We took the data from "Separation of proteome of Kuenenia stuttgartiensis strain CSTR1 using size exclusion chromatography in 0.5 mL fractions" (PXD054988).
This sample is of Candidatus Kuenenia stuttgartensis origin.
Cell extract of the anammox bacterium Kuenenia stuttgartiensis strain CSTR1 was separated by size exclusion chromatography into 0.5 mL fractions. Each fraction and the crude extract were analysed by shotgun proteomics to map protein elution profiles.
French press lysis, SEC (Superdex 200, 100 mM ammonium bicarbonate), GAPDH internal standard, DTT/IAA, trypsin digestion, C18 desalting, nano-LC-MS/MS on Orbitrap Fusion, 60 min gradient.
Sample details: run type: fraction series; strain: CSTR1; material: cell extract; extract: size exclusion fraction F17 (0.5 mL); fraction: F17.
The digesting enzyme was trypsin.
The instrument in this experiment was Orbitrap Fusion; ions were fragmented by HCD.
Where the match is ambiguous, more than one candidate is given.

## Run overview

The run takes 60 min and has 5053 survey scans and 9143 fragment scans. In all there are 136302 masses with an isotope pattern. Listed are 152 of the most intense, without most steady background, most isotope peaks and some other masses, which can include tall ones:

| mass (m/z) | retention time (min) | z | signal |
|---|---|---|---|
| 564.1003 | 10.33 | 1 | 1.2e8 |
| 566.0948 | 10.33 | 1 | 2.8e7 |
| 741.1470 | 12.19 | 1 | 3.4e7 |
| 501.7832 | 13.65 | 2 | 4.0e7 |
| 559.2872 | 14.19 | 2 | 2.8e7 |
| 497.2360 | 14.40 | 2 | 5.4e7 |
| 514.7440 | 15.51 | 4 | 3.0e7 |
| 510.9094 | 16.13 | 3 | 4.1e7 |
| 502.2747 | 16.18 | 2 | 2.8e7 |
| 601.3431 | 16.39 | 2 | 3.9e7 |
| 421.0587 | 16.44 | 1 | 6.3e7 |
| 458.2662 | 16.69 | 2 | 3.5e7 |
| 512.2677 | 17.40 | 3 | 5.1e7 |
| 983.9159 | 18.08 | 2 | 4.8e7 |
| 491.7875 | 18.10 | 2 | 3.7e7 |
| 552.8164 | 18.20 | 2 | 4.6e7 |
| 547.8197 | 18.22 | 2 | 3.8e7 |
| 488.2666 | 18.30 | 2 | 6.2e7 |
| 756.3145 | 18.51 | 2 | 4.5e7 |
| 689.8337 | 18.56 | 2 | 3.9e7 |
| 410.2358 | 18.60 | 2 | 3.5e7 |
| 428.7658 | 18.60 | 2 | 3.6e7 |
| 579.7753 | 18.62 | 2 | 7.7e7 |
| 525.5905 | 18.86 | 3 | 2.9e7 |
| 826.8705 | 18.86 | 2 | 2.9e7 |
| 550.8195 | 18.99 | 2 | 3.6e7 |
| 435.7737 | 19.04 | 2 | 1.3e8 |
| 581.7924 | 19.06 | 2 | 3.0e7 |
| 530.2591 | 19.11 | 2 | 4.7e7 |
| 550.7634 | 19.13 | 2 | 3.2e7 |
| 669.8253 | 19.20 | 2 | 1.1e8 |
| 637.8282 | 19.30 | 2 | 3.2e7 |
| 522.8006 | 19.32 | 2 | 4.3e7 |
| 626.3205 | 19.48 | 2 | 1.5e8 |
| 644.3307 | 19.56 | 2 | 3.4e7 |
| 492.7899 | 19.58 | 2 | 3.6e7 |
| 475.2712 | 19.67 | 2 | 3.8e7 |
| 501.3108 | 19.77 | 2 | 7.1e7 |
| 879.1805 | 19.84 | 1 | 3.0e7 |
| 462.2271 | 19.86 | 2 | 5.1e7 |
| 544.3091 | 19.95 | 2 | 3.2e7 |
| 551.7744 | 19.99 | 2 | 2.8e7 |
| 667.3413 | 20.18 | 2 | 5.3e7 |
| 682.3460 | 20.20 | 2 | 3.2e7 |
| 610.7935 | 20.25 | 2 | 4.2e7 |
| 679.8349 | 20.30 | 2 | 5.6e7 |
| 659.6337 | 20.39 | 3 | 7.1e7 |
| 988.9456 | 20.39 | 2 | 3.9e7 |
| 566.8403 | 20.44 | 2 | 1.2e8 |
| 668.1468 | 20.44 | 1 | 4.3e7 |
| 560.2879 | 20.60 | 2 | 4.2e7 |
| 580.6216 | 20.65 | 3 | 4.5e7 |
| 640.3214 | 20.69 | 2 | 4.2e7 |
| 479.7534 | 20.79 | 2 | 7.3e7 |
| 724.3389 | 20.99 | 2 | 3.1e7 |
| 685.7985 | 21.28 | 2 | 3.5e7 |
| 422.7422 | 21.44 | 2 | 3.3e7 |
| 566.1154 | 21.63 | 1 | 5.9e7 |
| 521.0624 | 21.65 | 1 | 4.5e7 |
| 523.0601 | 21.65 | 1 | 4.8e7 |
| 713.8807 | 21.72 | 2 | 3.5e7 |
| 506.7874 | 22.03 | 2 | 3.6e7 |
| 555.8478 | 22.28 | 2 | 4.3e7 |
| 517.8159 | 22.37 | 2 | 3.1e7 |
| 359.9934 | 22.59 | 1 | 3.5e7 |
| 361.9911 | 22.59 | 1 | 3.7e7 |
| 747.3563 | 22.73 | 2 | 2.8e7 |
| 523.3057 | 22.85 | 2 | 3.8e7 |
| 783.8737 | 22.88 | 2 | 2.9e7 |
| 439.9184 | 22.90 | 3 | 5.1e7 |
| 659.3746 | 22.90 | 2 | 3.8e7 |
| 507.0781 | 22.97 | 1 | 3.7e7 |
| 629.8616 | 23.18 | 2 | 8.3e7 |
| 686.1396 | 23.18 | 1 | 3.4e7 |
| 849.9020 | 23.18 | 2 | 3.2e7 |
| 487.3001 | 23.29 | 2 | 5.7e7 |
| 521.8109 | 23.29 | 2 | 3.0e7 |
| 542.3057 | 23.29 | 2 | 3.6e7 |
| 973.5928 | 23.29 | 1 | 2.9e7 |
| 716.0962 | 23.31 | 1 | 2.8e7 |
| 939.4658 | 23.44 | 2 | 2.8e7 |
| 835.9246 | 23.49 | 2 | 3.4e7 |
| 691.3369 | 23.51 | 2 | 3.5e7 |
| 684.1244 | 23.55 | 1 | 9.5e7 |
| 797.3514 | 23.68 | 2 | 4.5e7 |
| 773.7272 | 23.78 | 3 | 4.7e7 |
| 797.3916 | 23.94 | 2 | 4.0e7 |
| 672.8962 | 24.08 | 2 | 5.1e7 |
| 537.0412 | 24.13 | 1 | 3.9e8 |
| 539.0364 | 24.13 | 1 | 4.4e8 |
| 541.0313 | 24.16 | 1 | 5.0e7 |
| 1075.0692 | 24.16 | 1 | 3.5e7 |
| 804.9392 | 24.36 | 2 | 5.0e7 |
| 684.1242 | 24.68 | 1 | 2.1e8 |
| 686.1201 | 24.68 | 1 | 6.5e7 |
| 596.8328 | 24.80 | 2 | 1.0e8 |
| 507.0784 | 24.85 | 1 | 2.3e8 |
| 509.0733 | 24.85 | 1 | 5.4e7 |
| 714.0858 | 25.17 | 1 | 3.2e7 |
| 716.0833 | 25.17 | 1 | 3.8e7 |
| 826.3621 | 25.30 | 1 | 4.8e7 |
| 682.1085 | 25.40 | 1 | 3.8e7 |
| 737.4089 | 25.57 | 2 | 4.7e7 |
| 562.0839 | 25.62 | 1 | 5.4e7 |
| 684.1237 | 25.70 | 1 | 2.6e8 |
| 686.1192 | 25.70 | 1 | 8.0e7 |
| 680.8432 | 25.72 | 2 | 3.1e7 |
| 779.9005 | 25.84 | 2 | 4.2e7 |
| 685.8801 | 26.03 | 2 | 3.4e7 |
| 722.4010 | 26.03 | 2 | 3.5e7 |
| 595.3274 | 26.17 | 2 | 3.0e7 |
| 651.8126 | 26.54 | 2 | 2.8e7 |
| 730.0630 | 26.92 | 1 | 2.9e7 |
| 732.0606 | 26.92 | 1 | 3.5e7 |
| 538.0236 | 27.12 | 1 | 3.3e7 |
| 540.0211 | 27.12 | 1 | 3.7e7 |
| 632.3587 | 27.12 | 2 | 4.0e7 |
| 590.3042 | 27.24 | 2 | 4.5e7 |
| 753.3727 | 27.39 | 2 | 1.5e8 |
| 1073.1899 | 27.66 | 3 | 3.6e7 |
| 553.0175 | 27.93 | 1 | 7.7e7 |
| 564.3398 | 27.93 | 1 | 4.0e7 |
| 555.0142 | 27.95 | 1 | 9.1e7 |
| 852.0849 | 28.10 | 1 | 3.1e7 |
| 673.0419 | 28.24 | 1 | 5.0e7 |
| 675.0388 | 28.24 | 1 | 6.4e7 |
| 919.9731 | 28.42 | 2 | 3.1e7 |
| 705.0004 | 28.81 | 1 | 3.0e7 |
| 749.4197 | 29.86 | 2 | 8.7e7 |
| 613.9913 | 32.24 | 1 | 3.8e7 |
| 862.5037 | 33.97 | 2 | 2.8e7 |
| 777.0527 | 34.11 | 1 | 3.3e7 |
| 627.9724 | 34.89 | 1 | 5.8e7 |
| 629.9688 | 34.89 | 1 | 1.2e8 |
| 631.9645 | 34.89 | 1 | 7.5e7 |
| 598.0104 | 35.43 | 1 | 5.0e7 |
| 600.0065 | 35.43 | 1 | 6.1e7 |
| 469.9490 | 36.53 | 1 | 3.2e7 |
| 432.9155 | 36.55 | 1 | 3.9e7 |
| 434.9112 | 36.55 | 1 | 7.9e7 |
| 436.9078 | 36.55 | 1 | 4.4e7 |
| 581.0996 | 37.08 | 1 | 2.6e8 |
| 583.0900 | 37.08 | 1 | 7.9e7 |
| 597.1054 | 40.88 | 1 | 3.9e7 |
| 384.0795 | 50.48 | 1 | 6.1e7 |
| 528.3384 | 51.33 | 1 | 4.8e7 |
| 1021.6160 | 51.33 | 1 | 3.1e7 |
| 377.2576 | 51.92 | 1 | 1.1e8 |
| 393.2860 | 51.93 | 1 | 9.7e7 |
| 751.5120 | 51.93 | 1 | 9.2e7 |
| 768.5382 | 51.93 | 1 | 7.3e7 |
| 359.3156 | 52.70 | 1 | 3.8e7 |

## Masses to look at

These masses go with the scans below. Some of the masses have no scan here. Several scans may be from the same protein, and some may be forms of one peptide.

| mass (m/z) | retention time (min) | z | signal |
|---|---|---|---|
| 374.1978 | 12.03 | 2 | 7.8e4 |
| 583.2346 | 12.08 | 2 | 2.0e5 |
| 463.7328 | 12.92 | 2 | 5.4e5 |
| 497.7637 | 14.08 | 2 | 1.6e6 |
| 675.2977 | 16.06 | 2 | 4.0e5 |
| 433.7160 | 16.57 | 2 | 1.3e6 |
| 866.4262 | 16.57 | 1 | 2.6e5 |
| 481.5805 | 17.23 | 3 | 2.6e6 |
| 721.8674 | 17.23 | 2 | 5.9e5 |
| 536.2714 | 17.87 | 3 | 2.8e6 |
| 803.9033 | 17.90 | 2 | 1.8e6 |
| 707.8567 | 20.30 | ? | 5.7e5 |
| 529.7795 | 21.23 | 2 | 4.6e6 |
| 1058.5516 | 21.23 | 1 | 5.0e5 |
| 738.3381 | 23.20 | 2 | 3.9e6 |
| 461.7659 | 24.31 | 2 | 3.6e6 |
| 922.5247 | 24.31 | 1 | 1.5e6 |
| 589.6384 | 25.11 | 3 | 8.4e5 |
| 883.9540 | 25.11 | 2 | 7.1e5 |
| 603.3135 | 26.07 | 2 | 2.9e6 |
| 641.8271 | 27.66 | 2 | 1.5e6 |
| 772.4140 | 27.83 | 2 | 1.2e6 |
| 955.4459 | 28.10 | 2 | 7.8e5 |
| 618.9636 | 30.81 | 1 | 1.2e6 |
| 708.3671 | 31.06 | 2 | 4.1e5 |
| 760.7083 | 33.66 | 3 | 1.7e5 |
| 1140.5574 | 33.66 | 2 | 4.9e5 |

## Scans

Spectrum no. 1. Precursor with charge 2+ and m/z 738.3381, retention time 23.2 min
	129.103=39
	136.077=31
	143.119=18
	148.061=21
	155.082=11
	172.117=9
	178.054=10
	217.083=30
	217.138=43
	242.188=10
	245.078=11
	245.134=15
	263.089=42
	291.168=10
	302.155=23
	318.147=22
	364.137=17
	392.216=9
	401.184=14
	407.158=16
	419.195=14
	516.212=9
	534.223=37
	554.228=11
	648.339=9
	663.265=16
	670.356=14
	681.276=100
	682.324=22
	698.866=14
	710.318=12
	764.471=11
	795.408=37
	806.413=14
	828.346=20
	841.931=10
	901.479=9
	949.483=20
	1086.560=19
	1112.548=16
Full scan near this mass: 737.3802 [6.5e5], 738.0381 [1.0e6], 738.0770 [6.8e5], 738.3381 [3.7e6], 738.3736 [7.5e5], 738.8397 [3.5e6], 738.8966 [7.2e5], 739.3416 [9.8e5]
Top candidate: IKQDYFPGYTDE - very high, 98%
Protein: 3-ketosteroid-9-alpha-hydroxylase reductase subunit (hmp, A0A2C9CF15, Kuenenia stuttgartiensis)
Marked peaks:
681.276	y6
263.089	y2
795.408	b6
534.223	int PGYTD
136.077	immonium Y
217.083	int TD
318.147	int PGY
148.061	y1
828.346	y7
949.483	b8
364.137	y3
663.265	y6-H2O
1112.548	b9
407.158	int QDY
419.195	int PGYT
554.228	int QDYF
155.082	int PG
245.078	y2-H2O
242.188	b2
648.339	b5

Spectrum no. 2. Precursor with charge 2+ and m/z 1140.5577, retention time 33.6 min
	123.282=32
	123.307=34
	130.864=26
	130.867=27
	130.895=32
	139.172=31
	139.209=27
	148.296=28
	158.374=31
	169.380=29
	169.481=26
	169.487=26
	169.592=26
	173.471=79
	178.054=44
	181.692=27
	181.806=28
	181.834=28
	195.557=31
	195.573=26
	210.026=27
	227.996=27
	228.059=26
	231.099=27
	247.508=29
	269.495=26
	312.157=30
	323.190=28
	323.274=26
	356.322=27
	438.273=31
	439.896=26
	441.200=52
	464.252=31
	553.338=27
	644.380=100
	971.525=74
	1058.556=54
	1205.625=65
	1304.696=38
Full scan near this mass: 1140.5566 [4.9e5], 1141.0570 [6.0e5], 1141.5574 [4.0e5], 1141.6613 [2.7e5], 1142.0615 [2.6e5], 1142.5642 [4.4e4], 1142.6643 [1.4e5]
Top candidate: TEAPDVESFVFSPTEPLTWK - high, 90%
Protein: 3-ketosteroid-9-alpha-hydroxylase reductase subunit (hmp, A0A2C9CF15, Kuenenia stuttgartiensis)
Marked peaks:
644.380	y5
971.525	y8
1205.625	y10
1058.556	y9
441.200	int PDVE
1304.696	y11
312.157	int PDV
231.099	b2

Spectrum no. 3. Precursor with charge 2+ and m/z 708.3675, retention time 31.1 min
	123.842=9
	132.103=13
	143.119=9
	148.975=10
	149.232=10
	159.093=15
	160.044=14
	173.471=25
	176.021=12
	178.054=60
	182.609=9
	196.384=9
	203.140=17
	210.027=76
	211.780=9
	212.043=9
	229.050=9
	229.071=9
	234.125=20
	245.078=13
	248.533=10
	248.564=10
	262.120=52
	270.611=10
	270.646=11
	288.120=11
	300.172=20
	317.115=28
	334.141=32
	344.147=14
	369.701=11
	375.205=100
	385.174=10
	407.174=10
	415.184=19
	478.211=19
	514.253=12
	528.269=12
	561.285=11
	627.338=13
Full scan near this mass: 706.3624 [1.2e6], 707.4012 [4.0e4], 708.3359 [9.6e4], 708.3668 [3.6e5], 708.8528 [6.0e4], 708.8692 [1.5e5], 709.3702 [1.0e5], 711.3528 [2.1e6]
Top candidate: AVDEVLLEQSEAL - high, 90%
Protein: DUF4325 domain-containing protein (KsCSTR_08970, Q1PZ54, Kuenenia stuttgartiensis)
Marked peaks:
415.184	b4
203.140	y2
627.338	b6
132.103	y1
514.253	b5
143.119	a2

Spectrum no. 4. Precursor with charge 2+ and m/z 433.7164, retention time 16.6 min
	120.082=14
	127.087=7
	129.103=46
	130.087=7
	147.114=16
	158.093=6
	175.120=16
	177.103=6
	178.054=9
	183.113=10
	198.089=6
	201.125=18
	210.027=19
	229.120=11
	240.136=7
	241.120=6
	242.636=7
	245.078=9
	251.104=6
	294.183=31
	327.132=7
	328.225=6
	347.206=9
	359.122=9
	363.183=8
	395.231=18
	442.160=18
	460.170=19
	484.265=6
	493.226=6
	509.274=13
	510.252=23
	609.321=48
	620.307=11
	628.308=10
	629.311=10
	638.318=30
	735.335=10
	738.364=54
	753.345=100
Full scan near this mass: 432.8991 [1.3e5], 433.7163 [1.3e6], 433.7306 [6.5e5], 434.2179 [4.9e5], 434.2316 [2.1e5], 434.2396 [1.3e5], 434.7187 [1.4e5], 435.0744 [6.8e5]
Top candidate: IDENTFK - very high, 99%
Protein: 3-ketosteroid-9-alpha-hydroxylase reductase subunit (hmp, A0A2C9CF15, Kuenenia stuttgartiensis)
Marked peaks:
753.345	y6
129.103	y1-H2O
294.183	y2
638.318	y5
460.170	int DENT
201.125	a2
395.231	y3
147.114	y1
120.082	immonium F
509.274	y4
229.120	b2
620.307	y5-H2O
735.335	y6-H2O
245.078	int DE
359.122	int DEN
130.087	y1-NH3

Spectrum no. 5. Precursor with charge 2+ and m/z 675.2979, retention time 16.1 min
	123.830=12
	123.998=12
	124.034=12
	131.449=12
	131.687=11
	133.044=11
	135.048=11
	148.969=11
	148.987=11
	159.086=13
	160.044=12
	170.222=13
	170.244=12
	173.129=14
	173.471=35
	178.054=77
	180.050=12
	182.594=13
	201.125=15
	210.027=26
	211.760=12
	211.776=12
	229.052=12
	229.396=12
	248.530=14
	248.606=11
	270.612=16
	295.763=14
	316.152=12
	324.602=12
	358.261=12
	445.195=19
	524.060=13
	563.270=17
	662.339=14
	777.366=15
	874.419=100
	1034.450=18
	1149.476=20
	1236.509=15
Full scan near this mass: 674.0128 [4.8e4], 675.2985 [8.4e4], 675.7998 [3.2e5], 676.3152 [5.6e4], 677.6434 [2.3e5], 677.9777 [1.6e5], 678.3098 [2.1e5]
Top candidate: not identified

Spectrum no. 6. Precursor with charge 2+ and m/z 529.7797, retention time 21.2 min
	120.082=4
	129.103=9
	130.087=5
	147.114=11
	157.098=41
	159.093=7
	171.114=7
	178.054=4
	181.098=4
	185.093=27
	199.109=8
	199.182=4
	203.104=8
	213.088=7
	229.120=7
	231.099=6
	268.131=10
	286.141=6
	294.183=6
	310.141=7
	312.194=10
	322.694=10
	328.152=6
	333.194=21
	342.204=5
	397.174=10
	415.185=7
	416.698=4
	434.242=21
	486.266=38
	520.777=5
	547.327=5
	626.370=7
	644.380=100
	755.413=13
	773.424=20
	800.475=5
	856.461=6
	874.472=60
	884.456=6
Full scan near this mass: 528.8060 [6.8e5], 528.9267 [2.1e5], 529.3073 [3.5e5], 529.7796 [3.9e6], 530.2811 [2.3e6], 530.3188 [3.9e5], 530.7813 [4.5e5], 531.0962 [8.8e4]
Top candidate: SPTEPLTWK - very high, 99%
Protein: 3-ketosteroid-9-alpha-hydroxylase reductase subunit (hmp, A0A2C9CF15, Kuenenia stuttgartiensis)
Marked peaks:
644.380	y5
874.472	y7
157.098	a2
486.266	y8++
185.093	b2
434.242	y3
333.194	y2
773.424	y6
755.413	y6-H2O
147.114	y1
322.694	y5++
268.131	b3-H2O
312.194	int PLT
397.174	b4-H2O
129.103	y1-H2O
199.109	int PT
203.104	int TE-CO
213.088	int TE-H2O
626.370	y5-H2O
171.114	int PT-CO
415.185	b4
159.093	immonium W
310.141	int PTE-H2O
856.461	y7-H2O
286.141	b3
328.152	int PTE
294.183	int PLT-H2O
231.099	int TE
130.087	y1-NH3
547.327	y4
520.777	parent-H2O++
181.098	int PT-H2O

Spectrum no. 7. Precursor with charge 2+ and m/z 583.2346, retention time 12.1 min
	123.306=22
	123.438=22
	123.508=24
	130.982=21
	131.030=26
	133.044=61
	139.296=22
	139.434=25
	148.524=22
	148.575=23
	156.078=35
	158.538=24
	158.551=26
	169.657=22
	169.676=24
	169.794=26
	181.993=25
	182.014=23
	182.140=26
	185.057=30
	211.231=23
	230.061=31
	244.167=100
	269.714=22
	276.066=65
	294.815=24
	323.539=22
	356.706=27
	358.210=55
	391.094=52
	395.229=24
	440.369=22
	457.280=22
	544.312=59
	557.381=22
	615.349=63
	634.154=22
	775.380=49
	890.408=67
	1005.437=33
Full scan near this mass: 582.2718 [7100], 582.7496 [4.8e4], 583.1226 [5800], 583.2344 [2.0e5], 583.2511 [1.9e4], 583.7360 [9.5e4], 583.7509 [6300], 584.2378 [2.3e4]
Top candidate: C(cam)DDC(cam)ASVNPK - very high, 99%
Protein: DZANK-type domain-containing protein (KsCSTR_06580, Q1PZT3, Kuenenia stuttgartiensis)
Marked peaks:
244.167	y2
890.408	y8
276.066	b2
615.349	y6
133.044	a1
544.312	y5
358.210	y3
391.094	b3
775.380	y7
1005.437	y9
457.280	y4

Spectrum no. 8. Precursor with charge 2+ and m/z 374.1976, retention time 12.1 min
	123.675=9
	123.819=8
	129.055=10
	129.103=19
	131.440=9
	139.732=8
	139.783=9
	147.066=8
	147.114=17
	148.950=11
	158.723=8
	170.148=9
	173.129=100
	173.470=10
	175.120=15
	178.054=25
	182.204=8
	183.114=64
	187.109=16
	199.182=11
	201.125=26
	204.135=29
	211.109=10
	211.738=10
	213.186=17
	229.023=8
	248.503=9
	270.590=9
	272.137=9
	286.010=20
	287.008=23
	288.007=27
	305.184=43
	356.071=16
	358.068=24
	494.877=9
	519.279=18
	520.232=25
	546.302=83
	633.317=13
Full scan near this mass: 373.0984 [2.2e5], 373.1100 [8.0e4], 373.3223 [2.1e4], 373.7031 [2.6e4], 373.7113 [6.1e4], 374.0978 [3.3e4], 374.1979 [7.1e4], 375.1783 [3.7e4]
Top candidate: EVDVTGK - moderate, 70%; alternatively none of these - very low, 30%
Protein: Large ribosomal subunit protein bL12 (rplL, Q1Q129, Kuenenia stuttgartiensis), if the peptide is right
Marked peaks:
305.184	y3
204.135	y2
201.125	a2
129.103	y1-H2O
519.279	y5
147.114	y1
187.109	y2-NH3
211.109	b2-H2O

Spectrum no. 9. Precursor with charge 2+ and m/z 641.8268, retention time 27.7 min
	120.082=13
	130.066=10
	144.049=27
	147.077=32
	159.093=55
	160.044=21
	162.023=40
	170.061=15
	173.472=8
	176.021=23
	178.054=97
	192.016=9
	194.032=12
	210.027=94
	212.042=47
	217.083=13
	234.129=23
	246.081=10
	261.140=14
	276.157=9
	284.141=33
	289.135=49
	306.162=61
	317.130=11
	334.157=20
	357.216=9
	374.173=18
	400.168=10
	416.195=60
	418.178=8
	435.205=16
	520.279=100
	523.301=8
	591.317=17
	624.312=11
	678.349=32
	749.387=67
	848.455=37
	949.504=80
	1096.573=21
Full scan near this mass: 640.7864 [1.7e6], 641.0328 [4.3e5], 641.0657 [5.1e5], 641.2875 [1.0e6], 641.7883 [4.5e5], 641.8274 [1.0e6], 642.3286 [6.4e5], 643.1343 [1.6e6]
Top candidate: WFTVASAPFEK - very high, 99%
Protein: 3-ketosteroid-9-alpha-hydroxylase reductase subunit (hmp, A0A2C9CF15, Kuenenia stuttgartiensis)
Marked peaks:
520.279	y4
949.504	y9
749.387	y7
306.162	a2
159.093	immonium W
848.455	y8
678.349	y6
1096.573	y10
334.157	b2
374.173	int PFE
591.317	y5
435.205	b3
120.082	immonium F
276.157	y2

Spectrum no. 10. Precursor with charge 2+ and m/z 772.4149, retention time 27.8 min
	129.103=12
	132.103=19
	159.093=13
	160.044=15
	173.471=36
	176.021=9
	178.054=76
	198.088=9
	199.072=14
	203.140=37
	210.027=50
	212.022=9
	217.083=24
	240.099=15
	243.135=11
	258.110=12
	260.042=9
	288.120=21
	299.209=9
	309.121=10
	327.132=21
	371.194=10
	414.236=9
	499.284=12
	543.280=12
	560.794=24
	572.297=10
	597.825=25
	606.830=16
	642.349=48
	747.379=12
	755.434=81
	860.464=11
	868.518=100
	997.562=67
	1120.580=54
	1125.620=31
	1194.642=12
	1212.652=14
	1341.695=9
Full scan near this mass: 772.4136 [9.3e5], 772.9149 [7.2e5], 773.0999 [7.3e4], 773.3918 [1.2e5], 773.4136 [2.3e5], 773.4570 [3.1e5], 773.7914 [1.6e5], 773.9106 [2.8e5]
Relative to scan 3, this peptide measures about 128.09 Da heavier. Recurring here: that scan's y1 and y2. Shifted by that mass: that scan's b4 to 543.280 (b5 here), b5 to 642.349 (b6 here), b6 to 755.434 (b7 here).
Top candidate: KAVDEVLLEQSEAL - very high, 99%
Protein: DUF4325 domain-containing protein (KsCSTR_08970, Q1PZ54, Kuenenia stuttgartiensis)
Marked peaks:
868.518	b8
755.434	b7
997.562	b9
642.349	b6
203.140	y2
1125.620	b10
597.825	b11-H2O++
217.083	int SE
288.120	int SEA
132.103	y1
606.830	b11++
240.099	int EQ-H2O
199.072	int SE-H2O
1212.652	b11
543.280	b5
499.284	b9++
258.110	int EQ
1194.642	b11-H2O
243.135	int LE
371.194	int LEQ
414.236	b4
1341.695	b12
299.209	b3

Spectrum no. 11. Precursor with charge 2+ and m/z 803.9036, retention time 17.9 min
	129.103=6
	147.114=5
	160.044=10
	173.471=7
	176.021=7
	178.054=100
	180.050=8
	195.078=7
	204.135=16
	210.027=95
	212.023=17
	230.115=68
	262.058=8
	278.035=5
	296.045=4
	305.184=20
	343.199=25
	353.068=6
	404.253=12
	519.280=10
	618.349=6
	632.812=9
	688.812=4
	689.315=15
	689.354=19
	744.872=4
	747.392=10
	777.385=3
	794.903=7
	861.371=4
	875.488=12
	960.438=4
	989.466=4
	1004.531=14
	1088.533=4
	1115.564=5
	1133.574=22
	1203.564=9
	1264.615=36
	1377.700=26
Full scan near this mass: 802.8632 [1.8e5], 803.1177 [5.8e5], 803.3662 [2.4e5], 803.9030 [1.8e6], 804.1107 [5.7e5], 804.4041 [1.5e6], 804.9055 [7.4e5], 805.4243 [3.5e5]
Top candidate: TQIMEEKEVDVTGK - very high, 99%
Protein: Large ribosomal subunit protein bL12 (rplL, Q1Q129, Kuenenia stuttgartiensis)
Marked peaks:
230.115	b2
1264.615	y11
1377.700	y12
343.199	b3
1133.574	y10
305.184	y3
689.354	y12++
204.135	y2
1004.531	y9
875.488	y8
404.253	y4
747.392	y7
519.280	y5
1203.564	b10
632.812	y11++
794.903	parent-H2O++
129.103	y1-H2O
618.349	y6
147.114	y1
1115.564	y10-H2O
744.872	y13-NH3++
989.466	b8
1088.533	b9

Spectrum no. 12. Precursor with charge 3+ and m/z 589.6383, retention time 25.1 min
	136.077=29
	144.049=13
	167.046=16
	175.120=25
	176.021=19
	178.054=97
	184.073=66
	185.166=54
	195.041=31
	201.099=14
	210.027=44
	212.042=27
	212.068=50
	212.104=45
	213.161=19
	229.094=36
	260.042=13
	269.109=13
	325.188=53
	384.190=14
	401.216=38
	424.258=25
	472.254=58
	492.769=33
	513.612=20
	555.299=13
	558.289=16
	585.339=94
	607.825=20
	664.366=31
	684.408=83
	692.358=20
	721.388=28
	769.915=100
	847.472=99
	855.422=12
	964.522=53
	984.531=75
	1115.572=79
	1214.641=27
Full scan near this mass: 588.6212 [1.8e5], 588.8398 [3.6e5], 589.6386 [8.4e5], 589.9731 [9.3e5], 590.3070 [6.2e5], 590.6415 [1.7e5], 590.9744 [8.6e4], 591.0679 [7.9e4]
Top candidate: NNPNLVMHYVIAPER - very high, 99%
Protein: 3-ketosteroid-9-alpha-hydroxylase reductase subunit (hmp, A0A2C9CF15, Kuenenia stuttgartiensis)
Marked peaks:
769.915	y13++
847.472	y7
585.339	y5
684.408	y6
1115.572	y9
984.531	y8
472.254	y4
185.166	int LV-CO
325.188	int PNL
212.068	b2-NH3
212.104	int NP
401.216	y3
229.094	b2
492.769	y8++
664.366	y11++
136.077	immonium Y
721.388	y12++
1214.641	y10
424.258	int PNLV
175.120	y1
607.825	y10++
692.358	int PNLVMH
513.612	y13+++
213.161	int LV
558.289	y9++
384.190	y3-NH3
201.099	a2
555.299	int PNLVM
269.109	int MH

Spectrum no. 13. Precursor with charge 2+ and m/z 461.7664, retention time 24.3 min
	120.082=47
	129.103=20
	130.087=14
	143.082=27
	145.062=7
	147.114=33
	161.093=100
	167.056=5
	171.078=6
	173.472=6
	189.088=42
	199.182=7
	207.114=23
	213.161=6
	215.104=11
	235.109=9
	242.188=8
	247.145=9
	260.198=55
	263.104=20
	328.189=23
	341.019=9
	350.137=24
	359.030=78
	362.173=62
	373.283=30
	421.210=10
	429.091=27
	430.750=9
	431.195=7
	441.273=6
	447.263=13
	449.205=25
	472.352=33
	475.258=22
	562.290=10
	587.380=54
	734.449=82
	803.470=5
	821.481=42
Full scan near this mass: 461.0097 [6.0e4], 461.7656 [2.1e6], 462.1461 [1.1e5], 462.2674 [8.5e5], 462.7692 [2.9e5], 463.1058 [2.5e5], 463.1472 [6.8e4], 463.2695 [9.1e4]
Top candidate: TSFDVILK - very high, 99%
Protein: Large ribosomal subunit protein bL12 (rplL, Q1Q129, Kuenenia stuttgartiensis)
Marked peaks:
161.093	a2
734.449	y6
362.173	int FDV
260.198	y2
587.380	y5
120.082	immonium F
821.481	y7
189.088	b2
472.352	y4
147.114	y1
373.283	y3
449.205	int SFDV
350.137	int SFD
207.114	int SF-CO
328.189	int DVI
475.258	int FDVI
263.104	int FD
129.103	y1-H2O
130.087	y1-NH3
215.104	int DV
235.109	int SF
242.188	y2-H2O
171.078	b2-H2O
213.161	int VI
441.273	int DVIL
803.470	y7-H2O

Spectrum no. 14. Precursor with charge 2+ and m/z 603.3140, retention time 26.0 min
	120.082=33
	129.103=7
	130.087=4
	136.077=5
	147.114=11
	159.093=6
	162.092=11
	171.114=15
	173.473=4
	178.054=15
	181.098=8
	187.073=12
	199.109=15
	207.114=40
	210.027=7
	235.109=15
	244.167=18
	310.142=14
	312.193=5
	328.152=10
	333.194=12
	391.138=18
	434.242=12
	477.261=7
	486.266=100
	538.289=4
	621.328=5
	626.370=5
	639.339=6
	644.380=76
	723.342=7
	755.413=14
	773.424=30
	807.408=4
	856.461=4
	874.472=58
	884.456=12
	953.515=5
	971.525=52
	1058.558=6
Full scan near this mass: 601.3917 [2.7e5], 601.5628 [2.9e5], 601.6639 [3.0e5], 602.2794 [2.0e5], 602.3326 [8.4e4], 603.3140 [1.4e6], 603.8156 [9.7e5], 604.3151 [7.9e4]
Compared with scan 6, this peptide measures about 147.07 Da heavier. Shared peaks include that scan's y1, y2, y3, y5, y6, y7 and y8++.
Top candidate: FSPTEPLTWK - very high, 99%
Protein: 3-ketosteroid-9-alpha-hydroxylase reductase subunit (hmp, A0A2C9CF15, Kuenenia stuttgartiensis)
Marked peaks:
486.266	y8++
644.380	y5
874.472	y7
971.525	y8
207.114	a2
120.082	immonium F
773.424	y6
235.109	b2
199.109	int PT
171.114	int PT-CO
310.142	int PTE-H2O
755.413	y6-H2O
434.242	y3
333.194	y2
147.114	y1
328.152	int PTE
181.098	int PT-H2O
129.103	y1-H2O
477.261	y8-H2O++
159.093	immonium W
639.339	int PTEPLT
1058.558	y9
953.515	y8-H2O
312.193	int PLT
626.370	y5-H2O
856.461	y7-H2O
130.087	y1-NH3
538.289	int PTEPL

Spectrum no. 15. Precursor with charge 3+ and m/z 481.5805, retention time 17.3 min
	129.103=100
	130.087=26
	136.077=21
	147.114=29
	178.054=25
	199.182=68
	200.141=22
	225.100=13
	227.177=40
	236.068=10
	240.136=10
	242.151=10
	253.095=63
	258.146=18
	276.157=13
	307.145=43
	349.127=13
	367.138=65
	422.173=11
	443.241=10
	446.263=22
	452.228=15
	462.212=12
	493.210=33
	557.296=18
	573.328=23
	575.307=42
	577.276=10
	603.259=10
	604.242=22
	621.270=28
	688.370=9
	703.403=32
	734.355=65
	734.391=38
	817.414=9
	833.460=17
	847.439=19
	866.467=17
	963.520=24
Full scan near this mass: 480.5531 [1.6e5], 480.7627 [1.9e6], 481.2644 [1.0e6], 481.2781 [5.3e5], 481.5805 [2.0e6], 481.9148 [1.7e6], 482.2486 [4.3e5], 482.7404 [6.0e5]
Top candidate: DHNIPYKEGLEK - very high, 99%
Protein: 3-ketosteroid-9-alpha-hydroxylase reductase subunit (hmp, A0A2C9CF15, Kuenenia stuttgartiensis)
Marked peaks:
129.103	y1-H2O
367.138	b3
253.095	b2
575.307	y5
703.403	y6
147.114	y1
130.087	y1-NH3
963.520	y8
446.263	y4
136.077	immonium Y
557.296	y5-H2O
258.146	y2-H2O
866.467	y7
349.127	b3-H2O
225.100	a2
276.157	y2
462.212	b4-H2O
443.241	y11+++
577.276	b5
688.370	int PYKEGL

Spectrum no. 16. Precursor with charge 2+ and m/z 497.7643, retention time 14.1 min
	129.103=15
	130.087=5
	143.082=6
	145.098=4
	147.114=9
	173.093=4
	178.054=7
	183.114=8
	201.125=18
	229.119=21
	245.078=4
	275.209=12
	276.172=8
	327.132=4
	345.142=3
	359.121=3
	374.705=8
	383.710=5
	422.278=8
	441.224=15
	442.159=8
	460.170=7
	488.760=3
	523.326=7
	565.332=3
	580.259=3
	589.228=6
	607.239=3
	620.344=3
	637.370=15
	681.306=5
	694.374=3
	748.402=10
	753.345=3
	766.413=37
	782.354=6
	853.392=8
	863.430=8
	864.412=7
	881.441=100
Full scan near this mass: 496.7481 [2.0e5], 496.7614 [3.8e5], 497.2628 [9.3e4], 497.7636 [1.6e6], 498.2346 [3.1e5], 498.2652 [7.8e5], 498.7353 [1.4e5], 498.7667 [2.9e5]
Against scan 4, this peptide measures about 128.10 Da heavier. Recurring here: scan 4's b2 and y1. Moved by the same mass: that scan's y2 to 422.278 (y3 here), y3 to 523.326 (y4 here), y4 to 637.370 (y5 here), y5 to 766.413 (y6 here), y6 to 881.441 (y7 here).
Top candidate: IDENTFKK - very high, 99%
Protein: 3-ketosteroid-9-alpha-hydroxylase reductase subunit (hmp, A0A2C9CF15, Kuenenia stuttgartiensis)
Marked peaks:
881.441	y7
766.413	y6
229.119	b2
201.125	a2
637.370	y5
441.224	y7++
129.103	y1-H2O
275.209	y2
748.402	y6-H2O
147.114	y1
863.430	y7-H2O
276.172	int FK
422.278	y3
374.705	y6-H2O++
864.412	y7-NH3
460.170	int DENT
523.326	y4
130.087	y1-NH3
383.710	y6++
245.078	int DE
327.132	int ENT-H2O
359.121	int DEN
488.760	parent-H2O++
345.142	int ENT
620.344	y5-NH3

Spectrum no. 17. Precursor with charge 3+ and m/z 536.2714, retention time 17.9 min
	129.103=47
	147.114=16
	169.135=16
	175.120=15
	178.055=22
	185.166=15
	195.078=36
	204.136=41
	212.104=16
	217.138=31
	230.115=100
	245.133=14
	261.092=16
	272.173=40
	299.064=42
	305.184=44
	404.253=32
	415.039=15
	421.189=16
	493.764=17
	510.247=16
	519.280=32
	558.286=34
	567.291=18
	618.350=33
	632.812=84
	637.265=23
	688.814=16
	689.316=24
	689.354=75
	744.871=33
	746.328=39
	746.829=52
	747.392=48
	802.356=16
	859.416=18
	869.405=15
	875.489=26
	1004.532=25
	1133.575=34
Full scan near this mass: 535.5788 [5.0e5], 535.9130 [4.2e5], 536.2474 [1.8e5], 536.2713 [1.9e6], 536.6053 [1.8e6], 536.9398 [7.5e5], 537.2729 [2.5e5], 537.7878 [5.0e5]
Same neutral mass as scan 11, at another charge and at about the same time. The peaks in common include scan 11's y5, y6, y7, y8, y9, y10, y11++ and y12++.
Top candidate: TQIMEEKEVDVTGK - very high, 99%
Protein: Large ribosomal subunit protein bL12 (rplL, Q1Q129, Kuenenia stuttgartiensis)
Marked peaks:
230.115	b2
632.812	y11++
689.354	y12++
747.392	y7
129.103	y1-H2O
305.184	y3
204.136	y2
558.286	y10-H2O++
1133.575	y10
618.350	y6
744.871	y13-NH3++
519.280	y5
404.253	y4
217.138	int IM-CO
875.489	y8
1004.532	y9
567.291	y10++
493.764	y9-H2O++
147.114	y1
261.092	int ME
212.104	b2-H2O
245.133	int IM

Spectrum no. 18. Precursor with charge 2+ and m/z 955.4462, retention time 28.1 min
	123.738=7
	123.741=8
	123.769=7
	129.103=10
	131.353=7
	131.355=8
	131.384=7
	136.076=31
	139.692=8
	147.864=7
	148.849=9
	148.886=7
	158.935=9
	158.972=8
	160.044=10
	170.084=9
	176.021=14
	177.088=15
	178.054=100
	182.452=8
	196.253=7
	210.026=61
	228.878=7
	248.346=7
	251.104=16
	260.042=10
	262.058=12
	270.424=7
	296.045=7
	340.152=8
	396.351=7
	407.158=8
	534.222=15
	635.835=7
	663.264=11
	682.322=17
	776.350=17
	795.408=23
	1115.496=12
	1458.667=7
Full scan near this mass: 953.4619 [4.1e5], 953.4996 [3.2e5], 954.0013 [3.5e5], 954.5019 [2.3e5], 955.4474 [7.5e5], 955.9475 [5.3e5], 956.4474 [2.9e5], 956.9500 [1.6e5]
Top candidate: IKQDYFPGYTDELYSA - low, 60%; alternatively none of these - low, 40%
Protein: 3-ketosteroid-9-alpha-hydroxylase reductase subunit (hmp, A0A2C9CF15, Kuenenia stuttgartiensis), if the peptide is right
Marked peaks:
136.076	immonium Y
795.408	b6
177.088	y2
1115.496	y10
340.152	y3

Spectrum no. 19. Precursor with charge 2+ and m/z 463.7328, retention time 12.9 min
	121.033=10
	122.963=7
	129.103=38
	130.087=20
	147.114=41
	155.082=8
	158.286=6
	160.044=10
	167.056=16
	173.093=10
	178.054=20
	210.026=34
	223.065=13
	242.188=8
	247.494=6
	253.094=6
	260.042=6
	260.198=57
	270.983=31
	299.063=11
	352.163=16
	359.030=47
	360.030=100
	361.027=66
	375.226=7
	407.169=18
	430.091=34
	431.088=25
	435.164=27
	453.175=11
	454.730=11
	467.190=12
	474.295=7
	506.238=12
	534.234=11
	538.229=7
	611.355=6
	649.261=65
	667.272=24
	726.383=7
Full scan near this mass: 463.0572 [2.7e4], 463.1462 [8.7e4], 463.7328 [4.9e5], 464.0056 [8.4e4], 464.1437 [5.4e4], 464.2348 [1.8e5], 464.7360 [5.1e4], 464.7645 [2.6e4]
Top candidate: EADHVDLK - very high, 99%
Protein: 3-ketosteroid-9-alpha-hydroxylase reductase subunit (hmp, A0A2C9CF15, Kuenenia stuttgartiensis)
Marked peaks:
649.261	b6-H2O
260.198	y2
147.114	y1
129.103	y1-H2O
435.164	b4-H2O
667.272	b6
130.087	y1-NH3
352.163	int DHV
467.190	int DHVD
534.234	b5-H2O
454.730	parent-H2O++
453.175	b4
173.093	a2
242.188	y2-H2O
375.226	y3
474.295	y4
726.383	y6
611.355	y5

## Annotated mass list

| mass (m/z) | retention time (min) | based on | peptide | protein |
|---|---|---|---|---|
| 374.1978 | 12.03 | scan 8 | EVDVTGK (uncertain) | rplL, if the peptide is right |
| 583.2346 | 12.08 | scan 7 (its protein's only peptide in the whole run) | C(cam)DDC(cam)ASVNPK | DZANK-type domain-containing protein (Q1PZT3) (rests on one peptide) |
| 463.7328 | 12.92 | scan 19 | EADHVDLK | hmp |
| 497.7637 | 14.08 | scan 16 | IDENTFKK | hmp |
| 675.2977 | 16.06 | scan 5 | unknown | - |
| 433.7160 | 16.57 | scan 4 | IDENTFK | hmp |
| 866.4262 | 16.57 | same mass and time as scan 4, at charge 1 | IDENTFK | hmp |
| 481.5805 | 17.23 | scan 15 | DHNIPYKEGLEK | hmp |
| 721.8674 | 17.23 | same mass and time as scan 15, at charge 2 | DHNIPYKEGLEK | hmp |
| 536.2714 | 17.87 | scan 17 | TQIMEEKEVDVTGK | rplL |
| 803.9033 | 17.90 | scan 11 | TQIMEEKEVDVTGK | rplL |
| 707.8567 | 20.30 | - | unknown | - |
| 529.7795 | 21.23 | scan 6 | SPTEPLTWK | hmp |
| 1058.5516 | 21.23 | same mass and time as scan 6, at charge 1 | SPTEPLTWK | hmp |
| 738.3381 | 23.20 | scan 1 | IKQDYFPGYTDE | hmp |
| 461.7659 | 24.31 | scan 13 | TSFDVILK | rplL |
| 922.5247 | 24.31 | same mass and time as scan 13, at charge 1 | TSFDVILK | rplL |
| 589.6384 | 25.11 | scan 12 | NNPNLVMHYVIAPER | hmp |
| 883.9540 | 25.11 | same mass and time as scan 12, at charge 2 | NNPNLVMHYVIAPER | hmp |
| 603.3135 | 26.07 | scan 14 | FSPTEPLTWK | hmp |
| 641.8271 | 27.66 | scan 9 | WFTVASAPFEK | hmp |
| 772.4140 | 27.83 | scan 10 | KAVDEVLLEQSEAL | DUF4325 domain-containing protein (Q1PZ54) |
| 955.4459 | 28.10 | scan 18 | IKQDYFPGYTDELYSA (uncertain) | hmp, if the peptide is right |
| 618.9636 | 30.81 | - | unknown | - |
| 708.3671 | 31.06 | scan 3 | AVDEVLLEQSEAL | DUF4325 domain-containing protein (Q1PZ54) |
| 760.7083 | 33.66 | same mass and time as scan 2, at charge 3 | TEAPDVESFVFSPTEPLTWK | hmp |
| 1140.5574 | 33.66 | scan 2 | TEAPDVESFVFSPTEPLTWK | hmp |

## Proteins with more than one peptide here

- Scans 1, 2, 4, 6, 9, 12, 14, 15, 16 and 19: 10 peptides of 3-ketosteroid-9-alpha-hydroxylase reductase subunit (hmp, A0A2C9CF15, Kuenenia stuttgartiensis). These scans cover residues 10-29, 51-61, 126-133, 144-155, 159-181 and 217-228 of its 236 residues. Scan 18 may belong here too.
- Scans 3 and 10: 2 peptides of DUF4325 domain-containing protein (KsCSTR_08970, Q1PZ54, Kuenenia stuttgartiensis). These scans cover residues 102-115 of its 115 residues.
- Scans 11, 13 and 17: 2 peptides of Large ribosomal subunit protein bL12 (rplL, Q1Q129, Kuenenia stuttgartiensis). These scans cover residues 2-15 and 70-77 of its 138 residues. Scan 8 may belong here too.